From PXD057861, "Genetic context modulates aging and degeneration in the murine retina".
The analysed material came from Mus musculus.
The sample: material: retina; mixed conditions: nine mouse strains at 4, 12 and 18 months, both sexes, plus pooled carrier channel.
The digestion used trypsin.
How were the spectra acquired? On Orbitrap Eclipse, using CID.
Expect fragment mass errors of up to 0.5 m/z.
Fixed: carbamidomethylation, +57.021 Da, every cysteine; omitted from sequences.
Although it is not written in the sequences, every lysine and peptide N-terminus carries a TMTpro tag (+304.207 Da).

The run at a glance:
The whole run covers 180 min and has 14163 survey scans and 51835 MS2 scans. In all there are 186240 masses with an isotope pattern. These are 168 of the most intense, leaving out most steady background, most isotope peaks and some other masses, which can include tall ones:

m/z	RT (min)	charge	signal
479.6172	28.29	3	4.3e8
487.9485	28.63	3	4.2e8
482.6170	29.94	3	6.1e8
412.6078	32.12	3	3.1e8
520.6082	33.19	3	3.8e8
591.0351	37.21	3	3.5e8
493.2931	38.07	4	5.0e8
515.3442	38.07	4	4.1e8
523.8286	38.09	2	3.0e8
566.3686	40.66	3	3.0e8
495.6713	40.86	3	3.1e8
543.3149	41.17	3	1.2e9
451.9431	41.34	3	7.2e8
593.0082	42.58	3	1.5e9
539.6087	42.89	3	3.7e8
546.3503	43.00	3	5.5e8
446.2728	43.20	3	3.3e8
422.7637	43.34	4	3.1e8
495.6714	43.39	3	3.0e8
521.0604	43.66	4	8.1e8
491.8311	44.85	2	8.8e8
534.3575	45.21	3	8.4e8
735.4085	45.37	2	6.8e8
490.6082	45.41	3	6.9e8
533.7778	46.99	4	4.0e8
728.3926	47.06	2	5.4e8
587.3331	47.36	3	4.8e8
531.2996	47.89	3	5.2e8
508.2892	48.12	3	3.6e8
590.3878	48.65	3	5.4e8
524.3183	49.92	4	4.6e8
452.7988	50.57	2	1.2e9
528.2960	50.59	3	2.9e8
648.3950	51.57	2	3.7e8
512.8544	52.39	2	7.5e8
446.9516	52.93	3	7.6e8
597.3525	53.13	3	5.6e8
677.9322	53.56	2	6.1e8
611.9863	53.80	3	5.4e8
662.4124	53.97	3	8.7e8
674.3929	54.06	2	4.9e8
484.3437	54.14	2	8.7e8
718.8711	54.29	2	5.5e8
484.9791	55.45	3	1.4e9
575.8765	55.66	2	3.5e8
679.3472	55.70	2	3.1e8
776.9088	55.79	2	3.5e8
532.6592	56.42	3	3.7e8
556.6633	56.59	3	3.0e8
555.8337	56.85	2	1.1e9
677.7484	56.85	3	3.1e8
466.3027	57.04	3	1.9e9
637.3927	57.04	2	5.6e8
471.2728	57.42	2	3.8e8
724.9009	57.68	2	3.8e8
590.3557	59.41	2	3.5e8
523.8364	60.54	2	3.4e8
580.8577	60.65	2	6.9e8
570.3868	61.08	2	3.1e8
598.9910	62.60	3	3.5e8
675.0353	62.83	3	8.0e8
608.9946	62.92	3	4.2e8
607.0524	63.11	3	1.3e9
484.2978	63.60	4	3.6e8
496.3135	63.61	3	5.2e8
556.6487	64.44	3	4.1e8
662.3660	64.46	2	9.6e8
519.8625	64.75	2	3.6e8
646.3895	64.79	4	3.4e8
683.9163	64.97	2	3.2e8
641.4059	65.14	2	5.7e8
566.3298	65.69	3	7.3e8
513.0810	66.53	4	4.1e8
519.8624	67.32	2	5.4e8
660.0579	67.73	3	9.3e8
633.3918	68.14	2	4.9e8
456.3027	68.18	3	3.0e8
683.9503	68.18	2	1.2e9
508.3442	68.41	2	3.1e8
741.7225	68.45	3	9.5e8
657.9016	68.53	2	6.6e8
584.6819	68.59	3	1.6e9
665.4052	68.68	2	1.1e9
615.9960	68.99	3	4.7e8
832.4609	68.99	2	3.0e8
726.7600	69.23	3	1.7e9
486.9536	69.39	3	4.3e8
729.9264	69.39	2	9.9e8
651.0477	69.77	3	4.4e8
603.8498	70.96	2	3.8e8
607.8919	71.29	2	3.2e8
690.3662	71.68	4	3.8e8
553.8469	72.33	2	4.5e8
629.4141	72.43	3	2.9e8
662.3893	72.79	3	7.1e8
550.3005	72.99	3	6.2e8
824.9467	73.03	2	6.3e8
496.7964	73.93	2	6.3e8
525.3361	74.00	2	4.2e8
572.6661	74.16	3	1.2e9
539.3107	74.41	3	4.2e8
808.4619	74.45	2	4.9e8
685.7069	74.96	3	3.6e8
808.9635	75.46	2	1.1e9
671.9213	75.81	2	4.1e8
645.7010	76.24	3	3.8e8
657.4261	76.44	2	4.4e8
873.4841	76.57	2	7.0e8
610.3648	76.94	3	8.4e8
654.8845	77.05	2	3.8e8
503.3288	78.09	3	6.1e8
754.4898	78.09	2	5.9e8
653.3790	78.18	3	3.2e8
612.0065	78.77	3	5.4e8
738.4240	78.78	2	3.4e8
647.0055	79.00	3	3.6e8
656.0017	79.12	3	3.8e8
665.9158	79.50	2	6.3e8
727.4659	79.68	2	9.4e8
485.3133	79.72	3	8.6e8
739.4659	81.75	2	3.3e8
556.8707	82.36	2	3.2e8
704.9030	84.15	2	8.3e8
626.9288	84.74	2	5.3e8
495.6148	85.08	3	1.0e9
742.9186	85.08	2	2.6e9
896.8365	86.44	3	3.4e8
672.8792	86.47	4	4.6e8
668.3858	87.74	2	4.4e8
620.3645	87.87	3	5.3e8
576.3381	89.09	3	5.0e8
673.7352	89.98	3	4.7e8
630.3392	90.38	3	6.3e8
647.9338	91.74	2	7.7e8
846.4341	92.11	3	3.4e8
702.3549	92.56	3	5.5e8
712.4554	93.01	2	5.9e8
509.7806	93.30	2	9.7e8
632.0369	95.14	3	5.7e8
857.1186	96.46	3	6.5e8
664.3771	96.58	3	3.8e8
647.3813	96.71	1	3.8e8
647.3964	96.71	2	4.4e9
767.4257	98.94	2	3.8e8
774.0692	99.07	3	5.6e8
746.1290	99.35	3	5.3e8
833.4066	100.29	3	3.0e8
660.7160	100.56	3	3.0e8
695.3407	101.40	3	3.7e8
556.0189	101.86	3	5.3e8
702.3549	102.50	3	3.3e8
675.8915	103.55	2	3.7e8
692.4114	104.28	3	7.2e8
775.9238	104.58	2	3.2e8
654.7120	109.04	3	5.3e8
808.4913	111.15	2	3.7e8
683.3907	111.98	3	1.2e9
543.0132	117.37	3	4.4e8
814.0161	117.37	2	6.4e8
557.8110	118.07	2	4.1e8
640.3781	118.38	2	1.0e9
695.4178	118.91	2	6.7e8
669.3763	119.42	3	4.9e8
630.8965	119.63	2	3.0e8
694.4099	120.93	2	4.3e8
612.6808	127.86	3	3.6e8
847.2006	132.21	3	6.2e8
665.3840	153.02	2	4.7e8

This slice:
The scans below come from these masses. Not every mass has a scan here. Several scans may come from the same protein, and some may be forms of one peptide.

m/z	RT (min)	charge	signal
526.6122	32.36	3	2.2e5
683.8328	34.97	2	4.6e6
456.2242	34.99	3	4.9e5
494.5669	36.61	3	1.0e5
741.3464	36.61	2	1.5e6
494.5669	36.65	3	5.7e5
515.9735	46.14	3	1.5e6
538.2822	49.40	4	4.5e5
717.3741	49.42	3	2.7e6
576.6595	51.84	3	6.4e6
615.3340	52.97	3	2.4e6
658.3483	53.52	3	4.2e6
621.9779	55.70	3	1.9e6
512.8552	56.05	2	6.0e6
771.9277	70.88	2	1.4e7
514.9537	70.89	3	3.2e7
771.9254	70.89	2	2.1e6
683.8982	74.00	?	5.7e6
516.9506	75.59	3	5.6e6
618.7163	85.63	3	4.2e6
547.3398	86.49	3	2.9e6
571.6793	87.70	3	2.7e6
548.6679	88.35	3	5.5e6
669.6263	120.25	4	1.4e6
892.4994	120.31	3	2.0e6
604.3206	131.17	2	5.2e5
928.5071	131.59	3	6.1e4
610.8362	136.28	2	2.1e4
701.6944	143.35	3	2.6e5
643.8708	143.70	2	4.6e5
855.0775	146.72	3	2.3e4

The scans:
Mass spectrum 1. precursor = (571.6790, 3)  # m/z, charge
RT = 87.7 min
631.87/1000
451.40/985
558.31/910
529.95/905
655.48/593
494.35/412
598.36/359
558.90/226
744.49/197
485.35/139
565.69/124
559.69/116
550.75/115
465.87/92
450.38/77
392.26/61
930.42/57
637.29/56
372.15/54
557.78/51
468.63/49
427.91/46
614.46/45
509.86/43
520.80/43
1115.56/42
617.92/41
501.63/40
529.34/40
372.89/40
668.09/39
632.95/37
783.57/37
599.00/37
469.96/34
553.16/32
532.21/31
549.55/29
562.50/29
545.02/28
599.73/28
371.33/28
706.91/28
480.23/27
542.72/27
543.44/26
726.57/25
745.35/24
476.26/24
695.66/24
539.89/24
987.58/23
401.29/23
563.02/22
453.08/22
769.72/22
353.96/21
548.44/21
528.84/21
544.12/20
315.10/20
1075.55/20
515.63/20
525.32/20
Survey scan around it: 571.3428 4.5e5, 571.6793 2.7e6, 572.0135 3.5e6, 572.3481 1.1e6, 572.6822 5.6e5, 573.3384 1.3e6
Top hit: NVLIGEGAGFK (very strong, 99%)
Source protein: Medium-chain specific acyl-CoA dehydrogenase, mitochondrial (Acadm, P45952)
Ions assigned: b10 2+ (631.87) | y1 (451.40) | b9 2+ (558.31) | b8 2+ (529.95) | y3 (655.48) | b7 2+ (494.35) | y2 or y9 2+ (598.36) | b4 (744.49) | y7 2+ or b7-H2O 2+ (485.35) | p-H2O 3+ (565.69) | b6 2+ (465.87) | b3-NH3 (614.46) | b9 (1115.56) | b4 iso1 (745.35) | b7 (987.58)

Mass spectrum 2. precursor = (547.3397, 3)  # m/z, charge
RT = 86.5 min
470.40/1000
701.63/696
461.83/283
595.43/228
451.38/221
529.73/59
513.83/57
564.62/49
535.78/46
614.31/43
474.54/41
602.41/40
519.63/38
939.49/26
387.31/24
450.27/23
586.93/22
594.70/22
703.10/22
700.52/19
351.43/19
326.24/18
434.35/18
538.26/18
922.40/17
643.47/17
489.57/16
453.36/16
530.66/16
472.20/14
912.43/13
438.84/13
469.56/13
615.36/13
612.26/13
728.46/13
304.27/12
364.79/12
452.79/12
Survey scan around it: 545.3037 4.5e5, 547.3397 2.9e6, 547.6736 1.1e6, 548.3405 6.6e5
Top hit: LLAVPNNYK (very strong, 99%)
Source protein: Phosphoserine aminotransferase (Psat1, Q99K85)
Ions assigned: y5 2+ (470.40) | b4 (701.63) | y5-NH3 2+ (461.83) | b8 2+ (595.43) | y1 (451.38) | b7 2+ (513.83) | y2 (614.31) | b3 (602.41) | y5 (939.49) | y2 iso1 (615.36)

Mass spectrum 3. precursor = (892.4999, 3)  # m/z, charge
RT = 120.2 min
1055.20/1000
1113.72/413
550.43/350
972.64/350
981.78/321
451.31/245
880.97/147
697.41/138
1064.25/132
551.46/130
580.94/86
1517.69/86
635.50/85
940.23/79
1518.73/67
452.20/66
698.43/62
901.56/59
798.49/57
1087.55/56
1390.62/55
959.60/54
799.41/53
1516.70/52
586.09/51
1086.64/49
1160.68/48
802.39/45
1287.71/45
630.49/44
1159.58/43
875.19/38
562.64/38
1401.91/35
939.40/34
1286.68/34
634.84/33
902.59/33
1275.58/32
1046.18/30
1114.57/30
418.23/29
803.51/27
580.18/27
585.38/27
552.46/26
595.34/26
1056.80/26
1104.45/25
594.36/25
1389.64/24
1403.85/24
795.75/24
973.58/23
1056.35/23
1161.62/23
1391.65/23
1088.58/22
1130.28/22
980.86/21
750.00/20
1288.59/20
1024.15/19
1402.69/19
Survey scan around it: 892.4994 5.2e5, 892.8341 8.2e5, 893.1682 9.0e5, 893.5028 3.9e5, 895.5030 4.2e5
Top hit: ILVGDVGQTVDDPYTTFVK (very strong, 99%)
Source protein: Cofilin-1 (Cfl1, P18760)
Ions assigned: y2 (550.43) | y1 (451.31) | y3 (697.41) | y2 iso1 (551.46) | y1 iso1 (452.20) | y3 iso1 (698.43) | b6 (901.56) | y4 (798.49) | b8 (1086.64) | b5 (802.39) | b3 (630.49) | y7 (1159.58) | b11 (1401.91) | b10 (1286.68) | b10-H2O 2+ (634.84) | b6 iso1 (902.59) | b1 (418.23) | b5 iso1 (803.51) | b9-H2O 2+ (585.38) | b9 2+ (594.36) | y9 (1389.64)

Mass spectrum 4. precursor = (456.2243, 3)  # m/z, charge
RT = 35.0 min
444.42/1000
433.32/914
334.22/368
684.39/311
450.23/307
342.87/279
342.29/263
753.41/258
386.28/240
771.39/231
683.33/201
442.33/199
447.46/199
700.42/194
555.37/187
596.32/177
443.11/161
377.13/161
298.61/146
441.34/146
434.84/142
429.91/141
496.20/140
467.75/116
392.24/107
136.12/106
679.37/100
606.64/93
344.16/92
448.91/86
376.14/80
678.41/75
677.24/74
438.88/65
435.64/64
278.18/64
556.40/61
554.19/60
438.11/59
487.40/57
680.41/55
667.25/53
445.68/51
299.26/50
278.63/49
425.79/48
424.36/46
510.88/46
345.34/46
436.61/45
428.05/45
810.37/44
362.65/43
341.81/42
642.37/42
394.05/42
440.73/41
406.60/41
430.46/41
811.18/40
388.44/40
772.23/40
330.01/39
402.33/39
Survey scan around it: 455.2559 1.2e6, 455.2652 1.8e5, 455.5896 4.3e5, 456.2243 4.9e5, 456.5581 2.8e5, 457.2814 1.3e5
Top hit: SYESYGNSR (very strong, 99%)
Source protein: RNA binding motif protein, X-linked-like-1 (Rbmxl1, Q91VM5) (or a close relative)
Ions assigned: y4 (433.32) | b3 (684.39) | p-H2O 3+ (450.23) | y6 2+ (342.29) | b4-H2O (753.41) | b4 2+ (386.28) | b4 (771.39) | y6 (683.33) | b2 (555.37) | y5 (596.32) | y5 2+ (298.61) | b6 2+ (496.20) | b5 2+ (467.75) | b1 (392.24) | Imm-Y (136.12) | y3 (376.14) | b2 iso1 (556.40) | b4 iso1 (772.23)

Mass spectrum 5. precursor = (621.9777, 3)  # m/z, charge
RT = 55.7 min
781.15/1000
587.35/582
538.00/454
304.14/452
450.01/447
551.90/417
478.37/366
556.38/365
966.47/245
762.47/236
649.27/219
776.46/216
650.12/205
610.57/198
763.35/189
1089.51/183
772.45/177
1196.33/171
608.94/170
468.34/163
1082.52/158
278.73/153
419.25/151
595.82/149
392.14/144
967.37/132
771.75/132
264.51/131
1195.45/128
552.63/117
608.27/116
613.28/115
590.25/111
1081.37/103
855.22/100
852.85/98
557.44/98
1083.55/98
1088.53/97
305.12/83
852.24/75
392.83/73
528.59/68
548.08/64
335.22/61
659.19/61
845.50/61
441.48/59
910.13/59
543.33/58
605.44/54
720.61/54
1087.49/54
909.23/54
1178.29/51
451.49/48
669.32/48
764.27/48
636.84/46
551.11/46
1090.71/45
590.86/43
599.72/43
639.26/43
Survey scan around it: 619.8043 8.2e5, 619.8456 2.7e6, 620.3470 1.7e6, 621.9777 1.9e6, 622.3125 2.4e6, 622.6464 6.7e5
Top hit: GGHINDGFLTEDER (very strong, 99%)
Source protein: Collectrin (Cltrn, Q9ESG4)
Ions assigned: b12 2+ (781.15) | y2 (304.14) | b6 2+ (450.01) | b8 2+ (551.90) | b7 2+ (478.37) | b3 (556.38) | y8 (966.47) | y6 (762.47) | y5 (649.27) | b3 2+ (278.73) | y3 or b2 (419.25) | y8 iso1 (967.37) | y10 (1195.45) | b9 2+ (608.27) | y9 (1081.37) | b3 iso1 (557.44) | b4 2+ (335.22) | b13 2+ (845.50) | b4 (669.32)

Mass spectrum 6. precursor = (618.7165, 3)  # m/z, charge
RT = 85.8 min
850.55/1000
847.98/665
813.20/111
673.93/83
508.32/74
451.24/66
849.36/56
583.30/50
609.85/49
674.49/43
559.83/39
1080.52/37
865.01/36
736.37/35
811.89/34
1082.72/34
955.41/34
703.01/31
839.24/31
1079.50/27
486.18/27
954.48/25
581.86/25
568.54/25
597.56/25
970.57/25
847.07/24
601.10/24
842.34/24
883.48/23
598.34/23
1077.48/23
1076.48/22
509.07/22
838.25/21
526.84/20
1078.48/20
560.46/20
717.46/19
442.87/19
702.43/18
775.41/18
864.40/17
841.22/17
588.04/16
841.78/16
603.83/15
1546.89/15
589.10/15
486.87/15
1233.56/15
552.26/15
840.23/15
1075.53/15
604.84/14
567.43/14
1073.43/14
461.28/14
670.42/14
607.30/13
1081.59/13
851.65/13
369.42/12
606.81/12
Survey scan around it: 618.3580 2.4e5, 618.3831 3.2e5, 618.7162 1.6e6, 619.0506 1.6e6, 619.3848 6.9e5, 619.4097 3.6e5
Top hit: KFSFDLGK (strong, 90%)
Source protein: Peptidyl-prolyl cis-trans isomerase FKBP4 (Fkbp4, P30416)
Ions assigned: b6 2+ (673.93) | y2 (508.32) | y1 (451.24) | y4 (736.37) | b3-NH3 (954.48) | y6 (970.57) | y5 (883.48)

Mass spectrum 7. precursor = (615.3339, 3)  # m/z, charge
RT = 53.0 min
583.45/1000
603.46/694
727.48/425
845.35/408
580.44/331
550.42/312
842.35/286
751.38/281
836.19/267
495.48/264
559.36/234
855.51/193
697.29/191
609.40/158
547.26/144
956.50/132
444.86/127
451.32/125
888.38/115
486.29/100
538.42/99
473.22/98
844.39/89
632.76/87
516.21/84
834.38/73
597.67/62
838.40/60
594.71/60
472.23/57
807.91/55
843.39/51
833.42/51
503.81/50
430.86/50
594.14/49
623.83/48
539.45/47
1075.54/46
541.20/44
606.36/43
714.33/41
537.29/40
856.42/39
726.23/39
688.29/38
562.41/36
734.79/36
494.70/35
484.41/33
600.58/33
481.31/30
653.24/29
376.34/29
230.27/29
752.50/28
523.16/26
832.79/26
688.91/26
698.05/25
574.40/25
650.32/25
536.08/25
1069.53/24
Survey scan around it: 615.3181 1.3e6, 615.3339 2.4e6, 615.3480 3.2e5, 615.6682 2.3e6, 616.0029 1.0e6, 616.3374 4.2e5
Top hit: AYPDHTQFEK (very strong, 99%)
Source protein: Thymocyte nuclear protein 1 (Thyn1, Q91YJ3)
Ions assigned: y3 (727.48) | y2 (580.44) | b7-H2O 2+ (550.42) | b4 (751.38) | b6 2+ (495.48) | b7 2+ (559.36) | y4 (855.51) | b9 2+ (697.29) | p-H2O 3+ (609.40) | y6 2+ (547.26) | y5 (956.50) | b5 2+ (444.86) | y1 (451.32) | b5 (888.38) | b6-H2O 2+ (486.29) | y6-H2O 2+ (538.42) | b8 2+ (632.76) | y6-H2O (1075.54) | y4 iso1 (856.42) | y2-H2O (562.41) | y9 2+ (734.79) | y8 2+ (653.24) | b1 (376.34) | b4 iso1 (752.50)

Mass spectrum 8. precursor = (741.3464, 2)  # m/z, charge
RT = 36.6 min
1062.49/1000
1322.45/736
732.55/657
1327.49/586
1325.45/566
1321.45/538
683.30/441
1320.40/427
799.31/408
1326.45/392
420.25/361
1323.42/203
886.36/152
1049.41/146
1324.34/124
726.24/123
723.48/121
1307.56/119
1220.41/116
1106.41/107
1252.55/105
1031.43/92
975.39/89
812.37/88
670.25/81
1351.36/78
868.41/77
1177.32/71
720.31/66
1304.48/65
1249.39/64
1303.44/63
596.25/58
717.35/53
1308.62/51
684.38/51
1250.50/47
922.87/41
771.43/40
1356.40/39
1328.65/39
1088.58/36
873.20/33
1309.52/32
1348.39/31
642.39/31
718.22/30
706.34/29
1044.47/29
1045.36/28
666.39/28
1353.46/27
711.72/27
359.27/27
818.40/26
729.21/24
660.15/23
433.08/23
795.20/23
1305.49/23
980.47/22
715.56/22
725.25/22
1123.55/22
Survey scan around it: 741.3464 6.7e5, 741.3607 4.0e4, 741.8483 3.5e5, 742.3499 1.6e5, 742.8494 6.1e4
Compared with scan 4, this peptide measures about 115.03 Da heavier. Shared peaks include that scan's y4, y5 and y6. Moved by the same mass: that scan's b2 to 670.25 (b3 here), b3 to 799.31 (b4 here), b4 to 886.36 (b5 here).
Top hit: DSYESYGNSR (very strong, 99%)
Source protein: RNA binding motif protein, X-linked-like-1 (Rbmxl1, Q91VM5) (or a close relative)
Ions assigned: y9 (1062.49) | p-H2O 2+ (732.55) | y6 (683.30) | b4 (799.31) | b1 (420.25) | b5 (886.36) | b6 (1049.41) | b9 (1307.56) | b8 (1220.41) | b7 (1106.41) | b6-H2O (1031.43) | y8 (975.39) | y7 (812.37) | b3 (670.25) | b5-H2O (868.41) | y5 (596.25) | b9 iso1 (1308.62) | y6 iso1 (684.38) | a4 (771.43) | b7-H2O (1088.58) | a3 (642.39) | y9-H2O (1044.47) | y4 (433.08) | y7-NH3 (795.20)

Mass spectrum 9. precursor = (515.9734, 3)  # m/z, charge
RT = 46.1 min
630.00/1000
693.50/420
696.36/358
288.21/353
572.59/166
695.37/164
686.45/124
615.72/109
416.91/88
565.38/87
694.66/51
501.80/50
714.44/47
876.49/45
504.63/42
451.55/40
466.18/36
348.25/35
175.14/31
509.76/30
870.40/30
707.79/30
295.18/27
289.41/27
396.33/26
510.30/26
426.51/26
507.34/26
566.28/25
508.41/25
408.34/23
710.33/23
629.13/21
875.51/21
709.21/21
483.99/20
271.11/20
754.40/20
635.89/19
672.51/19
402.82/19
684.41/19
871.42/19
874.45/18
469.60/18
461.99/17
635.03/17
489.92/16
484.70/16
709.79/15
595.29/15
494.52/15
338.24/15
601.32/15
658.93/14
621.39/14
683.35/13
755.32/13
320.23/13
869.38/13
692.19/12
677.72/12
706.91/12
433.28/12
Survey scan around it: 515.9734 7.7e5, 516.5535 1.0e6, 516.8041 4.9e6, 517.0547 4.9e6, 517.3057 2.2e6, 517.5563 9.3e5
Top hit: QRNEVVVELR (very strong, 98%)
Source protein: Importin subunit alpha-3 (Kpna4, O35343)
Ions assigned: b8 2+ (630.00) | y2 (288.21) | b9 2+ or b3-NH3 (686.45) | b4 2+ (416.91) | b7 2+ (565.38) | y6 (714.44) | b5 2+ (466.18) | y1 (175.14) | b2 2+ (295.18)

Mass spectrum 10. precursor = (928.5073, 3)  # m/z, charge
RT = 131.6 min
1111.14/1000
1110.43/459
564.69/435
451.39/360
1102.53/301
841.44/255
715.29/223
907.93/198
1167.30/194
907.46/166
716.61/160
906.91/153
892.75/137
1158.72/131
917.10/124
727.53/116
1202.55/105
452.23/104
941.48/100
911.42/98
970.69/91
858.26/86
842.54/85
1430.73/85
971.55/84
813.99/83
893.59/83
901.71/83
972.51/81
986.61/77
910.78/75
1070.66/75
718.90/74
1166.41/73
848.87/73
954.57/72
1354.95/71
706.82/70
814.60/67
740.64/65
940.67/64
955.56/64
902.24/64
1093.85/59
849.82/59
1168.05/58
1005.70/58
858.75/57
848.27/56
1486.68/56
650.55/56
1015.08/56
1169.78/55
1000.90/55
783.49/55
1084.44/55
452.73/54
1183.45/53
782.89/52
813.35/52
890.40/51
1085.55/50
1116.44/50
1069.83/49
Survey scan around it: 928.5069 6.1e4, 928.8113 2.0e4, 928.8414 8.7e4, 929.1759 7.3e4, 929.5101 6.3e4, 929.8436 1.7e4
Top hit: LFTFQFNNLGNNDINYIK (very strong, 99%)
Source protein: Ubiquitin carboxyl-terminal hydrolase 15 (Usp15, Q8R5H1)
Ions assigned: y16 2+ or b16 2+ (1110.43) | y2 (564.69) | y1 (451.39) | y4 (841.44) | b9 2+ (715.29) | b17 2+ (1167.30) | y3 (727.53) | b7 (1202.55) | y1 iso1 (452.23) | b5 (941.48) | b12 2+ (858.26) | y4 iso1 (842.54) | b6-H2O (1070.66) | y5 (954.57) | b10 (1486.68) | b4 (813.35)

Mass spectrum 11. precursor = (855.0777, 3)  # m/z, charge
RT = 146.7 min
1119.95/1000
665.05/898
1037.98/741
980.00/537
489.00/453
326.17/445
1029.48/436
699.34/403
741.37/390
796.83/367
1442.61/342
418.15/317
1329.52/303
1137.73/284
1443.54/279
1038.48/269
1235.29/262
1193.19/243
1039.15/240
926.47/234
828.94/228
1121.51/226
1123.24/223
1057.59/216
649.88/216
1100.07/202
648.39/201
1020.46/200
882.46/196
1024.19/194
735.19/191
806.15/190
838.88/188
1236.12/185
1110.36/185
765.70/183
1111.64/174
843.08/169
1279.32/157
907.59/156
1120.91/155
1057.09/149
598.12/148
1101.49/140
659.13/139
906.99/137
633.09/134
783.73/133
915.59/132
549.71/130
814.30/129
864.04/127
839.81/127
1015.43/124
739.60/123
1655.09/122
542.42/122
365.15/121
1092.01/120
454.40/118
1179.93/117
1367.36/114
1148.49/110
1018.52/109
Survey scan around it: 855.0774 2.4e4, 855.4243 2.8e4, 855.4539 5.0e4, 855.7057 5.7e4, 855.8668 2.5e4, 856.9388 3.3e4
Top hit: IPDPSTWNLNPDASYVYFC (very strong, 99%)
Source protein: Phosphoserine aminotransferase (Psat1, Q99K85)
Ions assigned: b17 2+ (1119.95) | b9 2+ (665.05) | b16 2+ (1037.98) | y3 (489.00) | y2 (326.17) | a4 (699.34) | b10 (1442.61) | b1 (418.15) | b10 iso1 (1443.54) | y10 (1235.29) | b18 2+ (1193.19) | y9 (1121.51) | y8 (1024.19) | y10 iso1 (1236.12) | b7 (1101.49) | b14 2+ (906.99) | b5 (814.30)

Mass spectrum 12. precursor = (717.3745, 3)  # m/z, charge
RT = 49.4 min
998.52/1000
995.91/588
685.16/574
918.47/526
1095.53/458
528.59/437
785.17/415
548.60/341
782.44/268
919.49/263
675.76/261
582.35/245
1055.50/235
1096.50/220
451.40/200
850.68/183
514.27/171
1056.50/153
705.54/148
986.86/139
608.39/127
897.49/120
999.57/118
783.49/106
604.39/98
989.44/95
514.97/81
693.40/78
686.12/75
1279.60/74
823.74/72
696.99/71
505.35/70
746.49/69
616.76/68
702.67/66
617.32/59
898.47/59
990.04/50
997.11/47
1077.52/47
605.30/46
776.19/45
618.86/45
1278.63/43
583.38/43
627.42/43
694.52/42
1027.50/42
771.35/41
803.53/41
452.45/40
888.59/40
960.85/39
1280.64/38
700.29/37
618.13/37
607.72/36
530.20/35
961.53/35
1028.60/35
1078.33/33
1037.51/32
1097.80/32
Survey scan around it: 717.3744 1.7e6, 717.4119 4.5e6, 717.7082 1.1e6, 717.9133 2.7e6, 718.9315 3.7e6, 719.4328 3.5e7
Top hit: AEVAAGDHPTDAEMK (very strong, 99%)
Source protein: Peptidyl-prolyl cis-trans isomerase FKBP4 (Fkbp4, P30416)
Ions assigned: y6 (998.52) | b11 2+ (685.16) | b7 (918.47) | y7 (1095.53) | b8 2+ (528.59) | b13 2+ (785.17) | y7 2+ (548.60) | y4 (782.44) | b7 iso1 (919.49) | b11-H2O 2+ (675.76) | y2 (582.35) | b8 (1055.50) | y7 iso1 (1096.50) | y1 (451.40) | b14 2+ (850.68) | b8 iso1 (1056.50) | y5 (897.49) | y6 iso1 (999.57) | y4 iso1 (783.49) | b3 (604.39) | y3-H2O (693.40) | b2 (505.35) | b5 (746.49) | y8 2+ (616.76) | y5 iso1 (898.47) | y7-H2O (1077.52) | b3 iso1 (605.30) | y2 iso1 (583.38) | b10 2+ (627.42) | y3-H2O iso1 (694.52) | b6 (803.53) | y1 iso1 (452.45) | y7-H2O iso1 (1078.33) | b8-H2O (1037.51)

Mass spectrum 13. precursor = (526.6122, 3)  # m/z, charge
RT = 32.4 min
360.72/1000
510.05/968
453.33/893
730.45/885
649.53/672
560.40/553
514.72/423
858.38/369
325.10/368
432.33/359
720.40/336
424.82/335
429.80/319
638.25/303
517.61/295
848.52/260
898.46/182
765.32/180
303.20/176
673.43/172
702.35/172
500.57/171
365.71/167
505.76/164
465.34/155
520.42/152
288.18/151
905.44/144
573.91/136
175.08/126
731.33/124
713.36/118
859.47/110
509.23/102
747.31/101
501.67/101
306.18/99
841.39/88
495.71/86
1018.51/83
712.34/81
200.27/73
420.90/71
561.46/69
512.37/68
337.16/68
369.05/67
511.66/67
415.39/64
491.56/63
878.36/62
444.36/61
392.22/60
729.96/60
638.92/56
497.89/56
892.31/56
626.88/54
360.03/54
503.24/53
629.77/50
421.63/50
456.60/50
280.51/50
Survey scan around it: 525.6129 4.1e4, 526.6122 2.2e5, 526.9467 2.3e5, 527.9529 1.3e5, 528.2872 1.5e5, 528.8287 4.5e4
Top hit: SQEAQGLQEQR (very strong, 99%)
Source protein: Golgin subfamily A member 2 (Golga2, Q921M4)
Ions assigned: b4 2+ (360.72) | b7 2+ (510.05) | b6 2+ (453.33) | y6 (730.45) | b3 (649.53) | y4 (560.40) | y7 (858.38) | y3 (432.33) | b4 (720.40) | b5 2+ (424.82) | y7 2+ (429.80) | b9 2+ (638.25) | b5 (848.52) | y2 (303.20) | y5 (673.43) | b10 2+ or b4-H2O (702.35) | y6 2+ (365.71) | y8 2+ (465.34) | b2 (520.42) | b6 (905.44) | b8 2+ (573.91) | y1 (175.08) | y6 iso1 (731.33) | y7 iso1 (859.47) | b7 (1018.51) | y7-H2O 2+ (420.90) | y4 iso1 (561.46) | y5 2+ (337.16) | b6-H2O 2+ (444.36) | b1 (392.22)

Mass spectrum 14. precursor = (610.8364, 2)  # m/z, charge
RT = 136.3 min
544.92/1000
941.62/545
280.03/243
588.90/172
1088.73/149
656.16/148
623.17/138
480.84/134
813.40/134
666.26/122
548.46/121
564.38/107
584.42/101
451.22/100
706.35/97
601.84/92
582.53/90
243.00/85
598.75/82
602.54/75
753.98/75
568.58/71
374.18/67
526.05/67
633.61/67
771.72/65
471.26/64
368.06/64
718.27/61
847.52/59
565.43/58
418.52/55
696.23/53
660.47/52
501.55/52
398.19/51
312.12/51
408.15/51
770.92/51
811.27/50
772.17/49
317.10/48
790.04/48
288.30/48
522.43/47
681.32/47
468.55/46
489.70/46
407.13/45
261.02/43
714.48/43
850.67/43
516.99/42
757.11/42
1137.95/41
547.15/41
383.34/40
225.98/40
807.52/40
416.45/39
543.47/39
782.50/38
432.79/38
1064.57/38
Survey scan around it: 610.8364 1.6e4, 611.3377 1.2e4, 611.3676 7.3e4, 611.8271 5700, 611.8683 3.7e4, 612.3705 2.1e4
Top hit: LFTFQFN (very strong, 99%)
Source protein: Ubiquitin carboxyl-terminal hydrolase 15 (Usp15, Q8R5H1)
Ions assigned: b5 (941.62) | y2 (280.03) | b6 (1088.73) | y5 (656.16) | b4 (813.40) | b3 (666.26) | p-H2O 2+ (601.84) | y3 (408.15) | b2-H2O (547.15)

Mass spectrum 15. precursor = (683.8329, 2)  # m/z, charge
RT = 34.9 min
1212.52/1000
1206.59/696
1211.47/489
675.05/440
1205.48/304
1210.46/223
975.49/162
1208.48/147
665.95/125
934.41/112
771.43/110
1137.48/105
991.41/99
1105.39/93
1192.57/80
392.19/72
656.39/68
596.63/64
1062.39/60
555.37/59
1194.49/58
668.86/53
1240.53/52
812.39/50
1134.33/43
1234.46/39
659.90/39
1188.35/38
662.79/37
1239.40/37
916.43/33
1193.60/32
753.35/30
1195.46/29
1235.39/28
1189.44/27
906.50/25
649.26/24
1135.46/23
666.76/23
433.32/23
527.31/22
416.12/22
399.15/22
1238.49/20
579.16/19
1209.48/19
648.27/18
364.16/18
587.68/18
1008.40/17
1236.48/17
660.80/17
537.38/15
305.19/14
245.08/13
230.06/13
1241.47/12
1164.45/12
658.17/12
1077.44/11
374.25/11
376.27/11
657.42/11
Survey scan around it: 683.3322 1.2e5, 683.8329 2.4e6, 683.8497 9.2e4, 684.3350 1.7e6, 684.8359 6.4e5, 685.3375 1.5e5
Same neutral mass as scan 4, at another charge and at about the same time. Shared peaks include scan 4's b1, b2, b4 and y4.
Top hit: SYESYGNSR (very strong, 99%)
Source protein: RNA binding motif protein, X-linked-like-1 (Rbmxl1, Q91VM5) (or a close relative)
Ions assigned: p-H2O 2+ (675.05) | y8 (975.49) | b5 (934.41) | b4 (771.43) | b6 (991.41) | b7 (1105.39) | b8 (1192.57) | b1 (392.19) | a3 (656.39) | b2 (555.37) | y7 (812.39) | b5-H2O (916.43) | b8 iso1 (1193.60) | b4-H2O (753.35) | a5 (906.50) | y4 (433.32) | a2 (527.31) | y4-NH3 (416.12)

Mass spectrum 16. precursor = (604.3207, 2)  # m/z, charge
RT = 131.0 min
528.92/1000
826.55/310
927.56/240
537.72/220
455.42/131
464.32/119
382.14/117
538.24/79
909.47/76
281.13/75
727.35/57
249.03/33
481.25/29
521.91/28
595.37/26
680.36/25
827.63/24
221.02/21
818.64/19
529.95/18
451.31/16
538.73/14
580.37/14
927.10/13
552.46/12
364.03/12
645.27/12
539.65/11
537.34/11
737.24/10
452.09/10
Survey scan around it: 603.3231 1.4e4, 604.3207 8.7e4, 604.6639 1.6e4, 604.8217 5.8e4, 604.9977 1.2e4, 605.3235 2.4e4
Top hit: GFAFVTFD (very strong, 99%)
Source protein: Heterogeneous nuclear ribonucleoprotein A1 (Hnrnpa1, P49312) (or a close relative)
Ions assigned: b5 (826.55) | b6 (927.56) | y3 (382.14) | b6-H2O (909.47) | y2 (281.13) | b4 (727.35) | p-H2O 2+ (595.37) | b5 iso1 (827.63) | b3 (580.37)

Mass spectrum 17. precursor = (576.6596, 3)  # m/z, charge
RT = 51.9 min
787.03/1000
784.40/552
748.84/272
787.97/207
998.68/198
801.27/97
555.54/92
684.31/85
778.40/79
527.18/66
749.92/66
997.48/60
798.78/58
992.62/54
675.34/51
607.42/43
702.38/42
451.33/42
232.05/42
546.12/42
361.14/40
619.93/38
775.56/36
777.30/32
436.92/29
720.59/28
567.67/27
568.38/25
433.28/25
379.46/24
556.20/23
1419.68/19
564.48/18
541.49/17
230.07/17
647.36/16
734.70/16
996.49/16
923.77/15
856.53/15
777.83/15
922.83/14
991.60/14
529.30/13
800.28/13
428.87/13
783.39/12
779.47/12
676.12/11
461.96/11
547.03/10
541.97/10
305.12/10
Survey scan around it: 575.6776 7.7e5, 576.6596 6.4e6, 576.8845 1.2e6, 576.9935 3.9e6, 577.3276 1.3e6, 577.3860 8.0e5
Top hit: LQEMKEEGR (very strong, 99%)
Source protein: Solute carrier family 2, facilitated glucose transporter member 1 (Slc2a1, P17809)
Ions assigned: b7 2+ (748.84) | b6 2+ (684.31) | y6 2+ (527.18) | b3 (675.34) | y2 (232.05) | b2 (546.12) | y3 (361.14) | b5 2+ (619.93) | b8 2+ (777.30) | b2 iso1 (547.03)

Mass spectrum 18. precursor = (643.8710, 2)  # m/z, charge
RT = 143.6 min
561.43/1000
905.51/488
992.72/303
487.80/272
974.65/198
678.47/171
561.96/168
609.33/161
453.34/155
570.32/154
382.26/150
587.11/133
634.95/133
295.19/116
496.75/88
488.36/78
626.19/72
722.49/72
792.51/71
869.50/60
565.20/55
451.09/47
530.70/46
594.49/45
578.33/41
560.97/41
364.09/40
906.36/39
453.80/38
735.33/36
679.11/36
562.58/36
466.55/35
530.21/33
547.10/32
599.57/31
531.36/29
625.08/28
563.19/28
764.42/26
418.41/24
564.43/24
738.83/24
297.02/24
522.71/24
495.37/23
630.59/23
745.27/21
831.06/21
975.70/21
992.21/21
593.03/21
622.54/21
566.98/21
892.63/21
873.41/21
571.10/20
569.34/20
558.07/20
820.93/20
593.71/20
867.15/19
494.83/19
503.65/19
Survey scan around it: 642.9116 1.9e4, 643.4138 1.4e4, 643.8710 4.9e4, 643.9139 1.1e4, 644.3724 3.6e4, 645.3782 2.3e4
Top hit: LFIGGLSFE (very strong, 99%)
Source protein: Heterogeneous nuclear ribonucleoprotein A1 (Hnrnpa1, P49312) (or a close relative)
Ions assigned: b6 (905.51) | b7 (992.72) | b7-H2O (974.65) | b3 (678.47) | y6 (609.33) | y3 (382.26) | p-H2O 2+ (634.95) | y2 (295.19) | y7 (722.49) | b5 (792.51) | y8 (869.50) | b6 iso1 (906.36) | b1 (418.41) | y4 (495.37) | b7-H2O iso1 (975.70)

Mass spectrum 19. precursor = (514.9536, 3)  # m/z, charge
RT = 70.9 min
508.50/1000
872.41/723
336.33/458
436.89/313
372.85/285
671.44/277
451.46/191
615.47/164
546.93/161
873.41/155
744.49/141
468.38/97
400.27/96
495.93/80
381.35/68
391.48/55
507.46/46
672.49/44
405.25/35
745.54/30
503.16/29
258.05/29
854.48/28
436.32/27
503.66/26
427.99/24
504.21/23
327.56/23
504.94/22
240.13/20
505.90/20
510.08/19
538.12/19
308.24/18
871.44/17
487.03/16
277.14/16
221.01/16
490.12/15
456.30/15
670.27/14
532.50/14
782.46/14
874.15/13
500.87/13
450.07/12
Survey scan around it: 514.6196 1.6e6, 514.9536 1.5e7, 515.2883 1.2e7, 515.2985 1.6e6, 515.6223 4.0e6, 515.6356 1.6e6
Top hit: YFEQYGK (very strong, 99%)
Source protein: Heterogeneous nuclear ribonucleoprotein A1 (Hnrnpa1, P49312)
Ions assigned: y2 (508.50) | b4 (872.41) | y3 2+ (336.33) | b4 2+ (436.89) | b3 2+ (372.85) | y3 (671.44) | y1 (451.46) | b2 (615.47) | b6 2+ (546.93) | b4 iso1 (873.41) | b3 (744.49) | b1 (468.38) | y4 2+ (400.27) | y3 iso1 (672.49) | b3 iso1 (745.54) | b4-H2O (854.48) | b4-H2O 2+ (427.99)

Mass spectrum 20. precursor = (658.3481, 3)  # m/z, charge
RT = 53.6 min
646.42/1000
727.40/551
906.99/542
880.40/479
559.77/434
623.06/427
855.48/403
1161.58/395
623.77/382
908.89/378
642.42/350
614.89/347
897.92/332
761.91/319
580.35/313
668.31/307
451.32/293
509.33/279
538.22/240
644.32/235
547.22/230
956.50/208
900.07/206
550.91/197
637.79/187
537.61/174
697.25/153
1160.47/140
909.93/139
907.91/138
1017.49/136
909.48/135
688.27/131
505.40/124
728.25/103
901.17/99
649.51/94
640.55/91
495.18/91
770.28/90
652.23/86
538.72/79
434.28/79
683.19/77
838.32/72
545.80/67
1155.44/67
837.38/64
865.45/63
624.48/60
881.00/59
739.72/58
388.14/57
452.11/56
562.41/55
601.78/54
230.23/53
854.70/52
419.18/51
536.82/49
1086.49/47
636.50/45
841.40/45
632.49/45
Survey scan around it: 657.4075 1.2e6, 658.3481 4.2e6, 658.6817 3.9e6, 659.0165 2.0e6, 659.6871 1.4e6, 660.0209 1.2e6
Against scan 7, this peptide measures about 129.04 Da heavier. The peaks in common include that scan's y1, y2, y3, y4, y5 and y6 2+. Shifted by that mass, divided by the ion's charge: scan 7's b1 to 505.40 (b2 here), b4 to 880.40 (b5 here), b5 to 1017.49 (b6 here), b5 2+ to 509.33 (b6 2+ here), b6 2+ to 559.77 (b7 2+ here).
Top hit: EAYPDHTQFEK (very strong, 99%)
Source protein: Thymocyte nuclear protein 1 (Thyn1, Q91YJ3)
Ions assigned: y3 (727.40) | b5 (880.40) | b7 2+ (559.77) | y4 (855.48) | b8 2+ (623.77) | b8-H2O 2+ (614.89) | b10 2+ (761.91) | y2 (580.35) | b3 (668.31) | y1 (451.32) | b6 2+ (509.33) | y8-H2O 2+ (644.32) | y6 2+ (547.22) | y5 (956.50) | b7-H2O 2+ (550.91) | b9 2+ (697.25) | b6 (1017.49) | b9-H2O 2+ (688.27) | b2 (505.40) | y3 iso1 (728.25) | y10 2+ (770.28) | y4-H2O (837.38) | y2-H2O (562.41)

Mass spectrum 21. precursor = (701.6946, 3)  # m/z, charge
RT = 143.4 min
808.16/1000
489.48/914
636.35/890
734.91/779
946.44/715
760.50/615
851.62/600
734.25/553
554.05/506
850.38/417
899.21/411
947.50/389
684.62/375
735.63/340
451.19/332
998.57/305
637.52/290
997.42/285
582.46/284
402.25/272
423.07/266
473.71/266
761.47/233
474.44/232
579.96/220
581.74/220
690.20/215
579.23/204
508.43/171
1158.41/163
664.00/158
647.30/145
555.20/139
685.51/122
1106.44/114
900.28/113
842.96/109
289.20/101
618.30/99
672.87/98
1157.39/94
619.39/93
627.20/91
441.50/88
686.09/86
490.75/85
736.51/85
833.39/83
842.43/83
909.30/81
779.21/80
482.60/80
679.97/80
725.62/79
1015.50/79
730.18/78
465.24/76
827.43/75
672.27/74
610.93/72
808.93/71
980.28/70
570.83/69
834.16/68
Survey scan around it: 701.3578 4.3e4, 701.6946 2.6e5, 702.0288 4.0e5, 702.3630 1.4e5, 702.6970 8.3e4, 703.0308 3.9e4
Top hit: NLDLWCFDVFSLNR (very strong, 99%)
Source protein: Dual specificity calcium/calmodulin-dependent 3',5'-cyclic nucleotide phosphodiesterase 1B (Pde1b, Q01065)
Ions assigned: b10 2+ (808.16) | y4 (489.48) | y5 (636.35) | b5 (946.44) | b4 (760.50) | b11 2+ (851.62) | b9 2+ (734.25) | y7 (850.38) | b12-H2O 2+ (899.21) | b5 iso1 (947.50) | b8 2+ (684.62) | y6 (735.63) | y5 iso1 (637.52) | y8 (997.42) | y3 (402.25) | b4 iso1 (761.47) | y9 2+ (579.23) | b3 (647.30) | b6 (1106.44) | y13 2+ (842.96) | y2 (289.20) | y5-H2O or b7-H2O 2+ (618.30) | y9 (1157.39) | b7 2+ (627.20) | y6 iso1 (736.51) | b9-H2O 2+ (725.62) | y10 2+ (672.27)

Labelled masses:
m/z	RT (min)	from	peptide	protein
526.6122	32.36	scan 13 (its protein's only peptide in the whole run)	SQEAQGLQEQR	Golga2 (rests on one peptide)
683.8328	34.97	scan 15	SYESYGNSR	Rbmxl1 (or a close relative)
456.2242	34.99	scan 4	SYESYGNSR	Rbmxl1 (or a close relative)
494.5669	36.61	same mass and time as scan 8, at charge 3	DSYESYGNSR	Rbmxl1 (or a close relative)
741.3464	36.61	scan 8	DSYESYGNSR	Rbmxl1 (or a close relative)
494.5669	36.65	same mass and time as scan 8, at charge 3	DSYESYGNSR	Rbmxl1 (or a close relative)
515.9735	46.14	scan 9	QRNEVVVELR	Kpna4
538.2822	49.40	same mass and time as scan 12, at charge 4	AEVAAGDHPTDAEMK	Fkbp4
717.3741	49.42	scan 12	AEVAAGDHPTDAEMK	Fkbp4
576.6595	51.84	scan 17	LQEMKEEGR	Slc2a1
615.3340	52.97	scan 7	AYPDHTQFEK	Thyn1
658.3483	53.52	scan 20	EAYPDHTQFEK	Thyn1
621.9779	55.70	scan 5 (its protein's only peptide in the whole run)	GGHINDGFLTEDER	Cltrn (rests on one peptide)
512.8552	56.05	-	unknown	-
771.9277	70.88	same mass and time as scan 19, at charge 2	YFEQYGK	Hnrnpa1
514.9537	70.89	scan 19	YFEQYGK	Hnrnpa1
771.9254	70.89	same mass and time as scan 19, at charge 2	YFEQYGK	Hnrnpa1
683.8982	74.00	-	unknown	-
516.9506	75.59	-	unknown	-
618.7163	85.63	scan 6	KFSFDLGK	Fkbp4
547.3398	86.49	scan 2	LLAVPNNYK	Psat1
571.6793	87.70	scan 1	NVLIGEGAGFK	Acadm
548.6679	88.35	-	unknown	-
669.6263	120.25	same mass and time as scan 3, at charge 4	ILVGDVGQTVDDPYTTFVK	Cfl1
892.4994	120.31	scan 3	ILVGDVGQTVDDPYTTFVK	Cfl1
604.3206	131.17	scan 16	GFAFVTFD	Hnrnpa1 (or a close relative)
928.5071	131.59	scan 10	LFTFQFNNLGNNDINYIK	Usp15
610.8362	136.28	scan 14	LFTFQFN	Usp15
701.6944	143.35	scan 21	NLDLWCFDVFSLNR	Pde1b
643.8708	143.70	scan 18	LFIGGLSFE	Hnrnpa1 (or a close relative)
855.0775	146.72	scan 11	IPDPSTWNLNPDASYVYFC	Psat1

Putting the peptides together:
- Scans 2 and 11: 2 peptides of Phosphoserine aminotransferase (Psat1, Q99K85). These scans cover residues 63-71 and 134-152 of its 370 residues.
- Scans 4, 8 and 15: 2 peptides of RNA binding motif protein, X-linked-like-1 (Rbmxl1, Q91VM5). These scans cover residues 280-289 of its 388 residues. Each could also come from a close relative.
- Scans 6 and 12: 2 peptides of Peptidyl-prolyl cis-trans isomerase FKBP4 (Fkbp4, P30416). These scans cover residues 76-83 and 427-441 of its 458 residues.
- Scans 7 and 20: 2 peptides of Thymocyte nuclear protein 1 (Thyn1, Q91YJ3). These scans cover residues 133-143 of its 226 residues.
- Scans 10 and 14: 2 peptides of Ubiquitin carboxyl-terminal hydrolase 15 (Usp15, Q8R5H1). These scans cover residues 711-728 of its 981 residues.
- Scans 16, 18 and 19: 3 peptides of Heterogeneous nuclear ribonucleoprotein A1 (Hnrnpa1, P49312). These scans cover residues 16-24, 124-130 and 147-154 of its 320 residues. 2 of the peptides could also come from a close relative.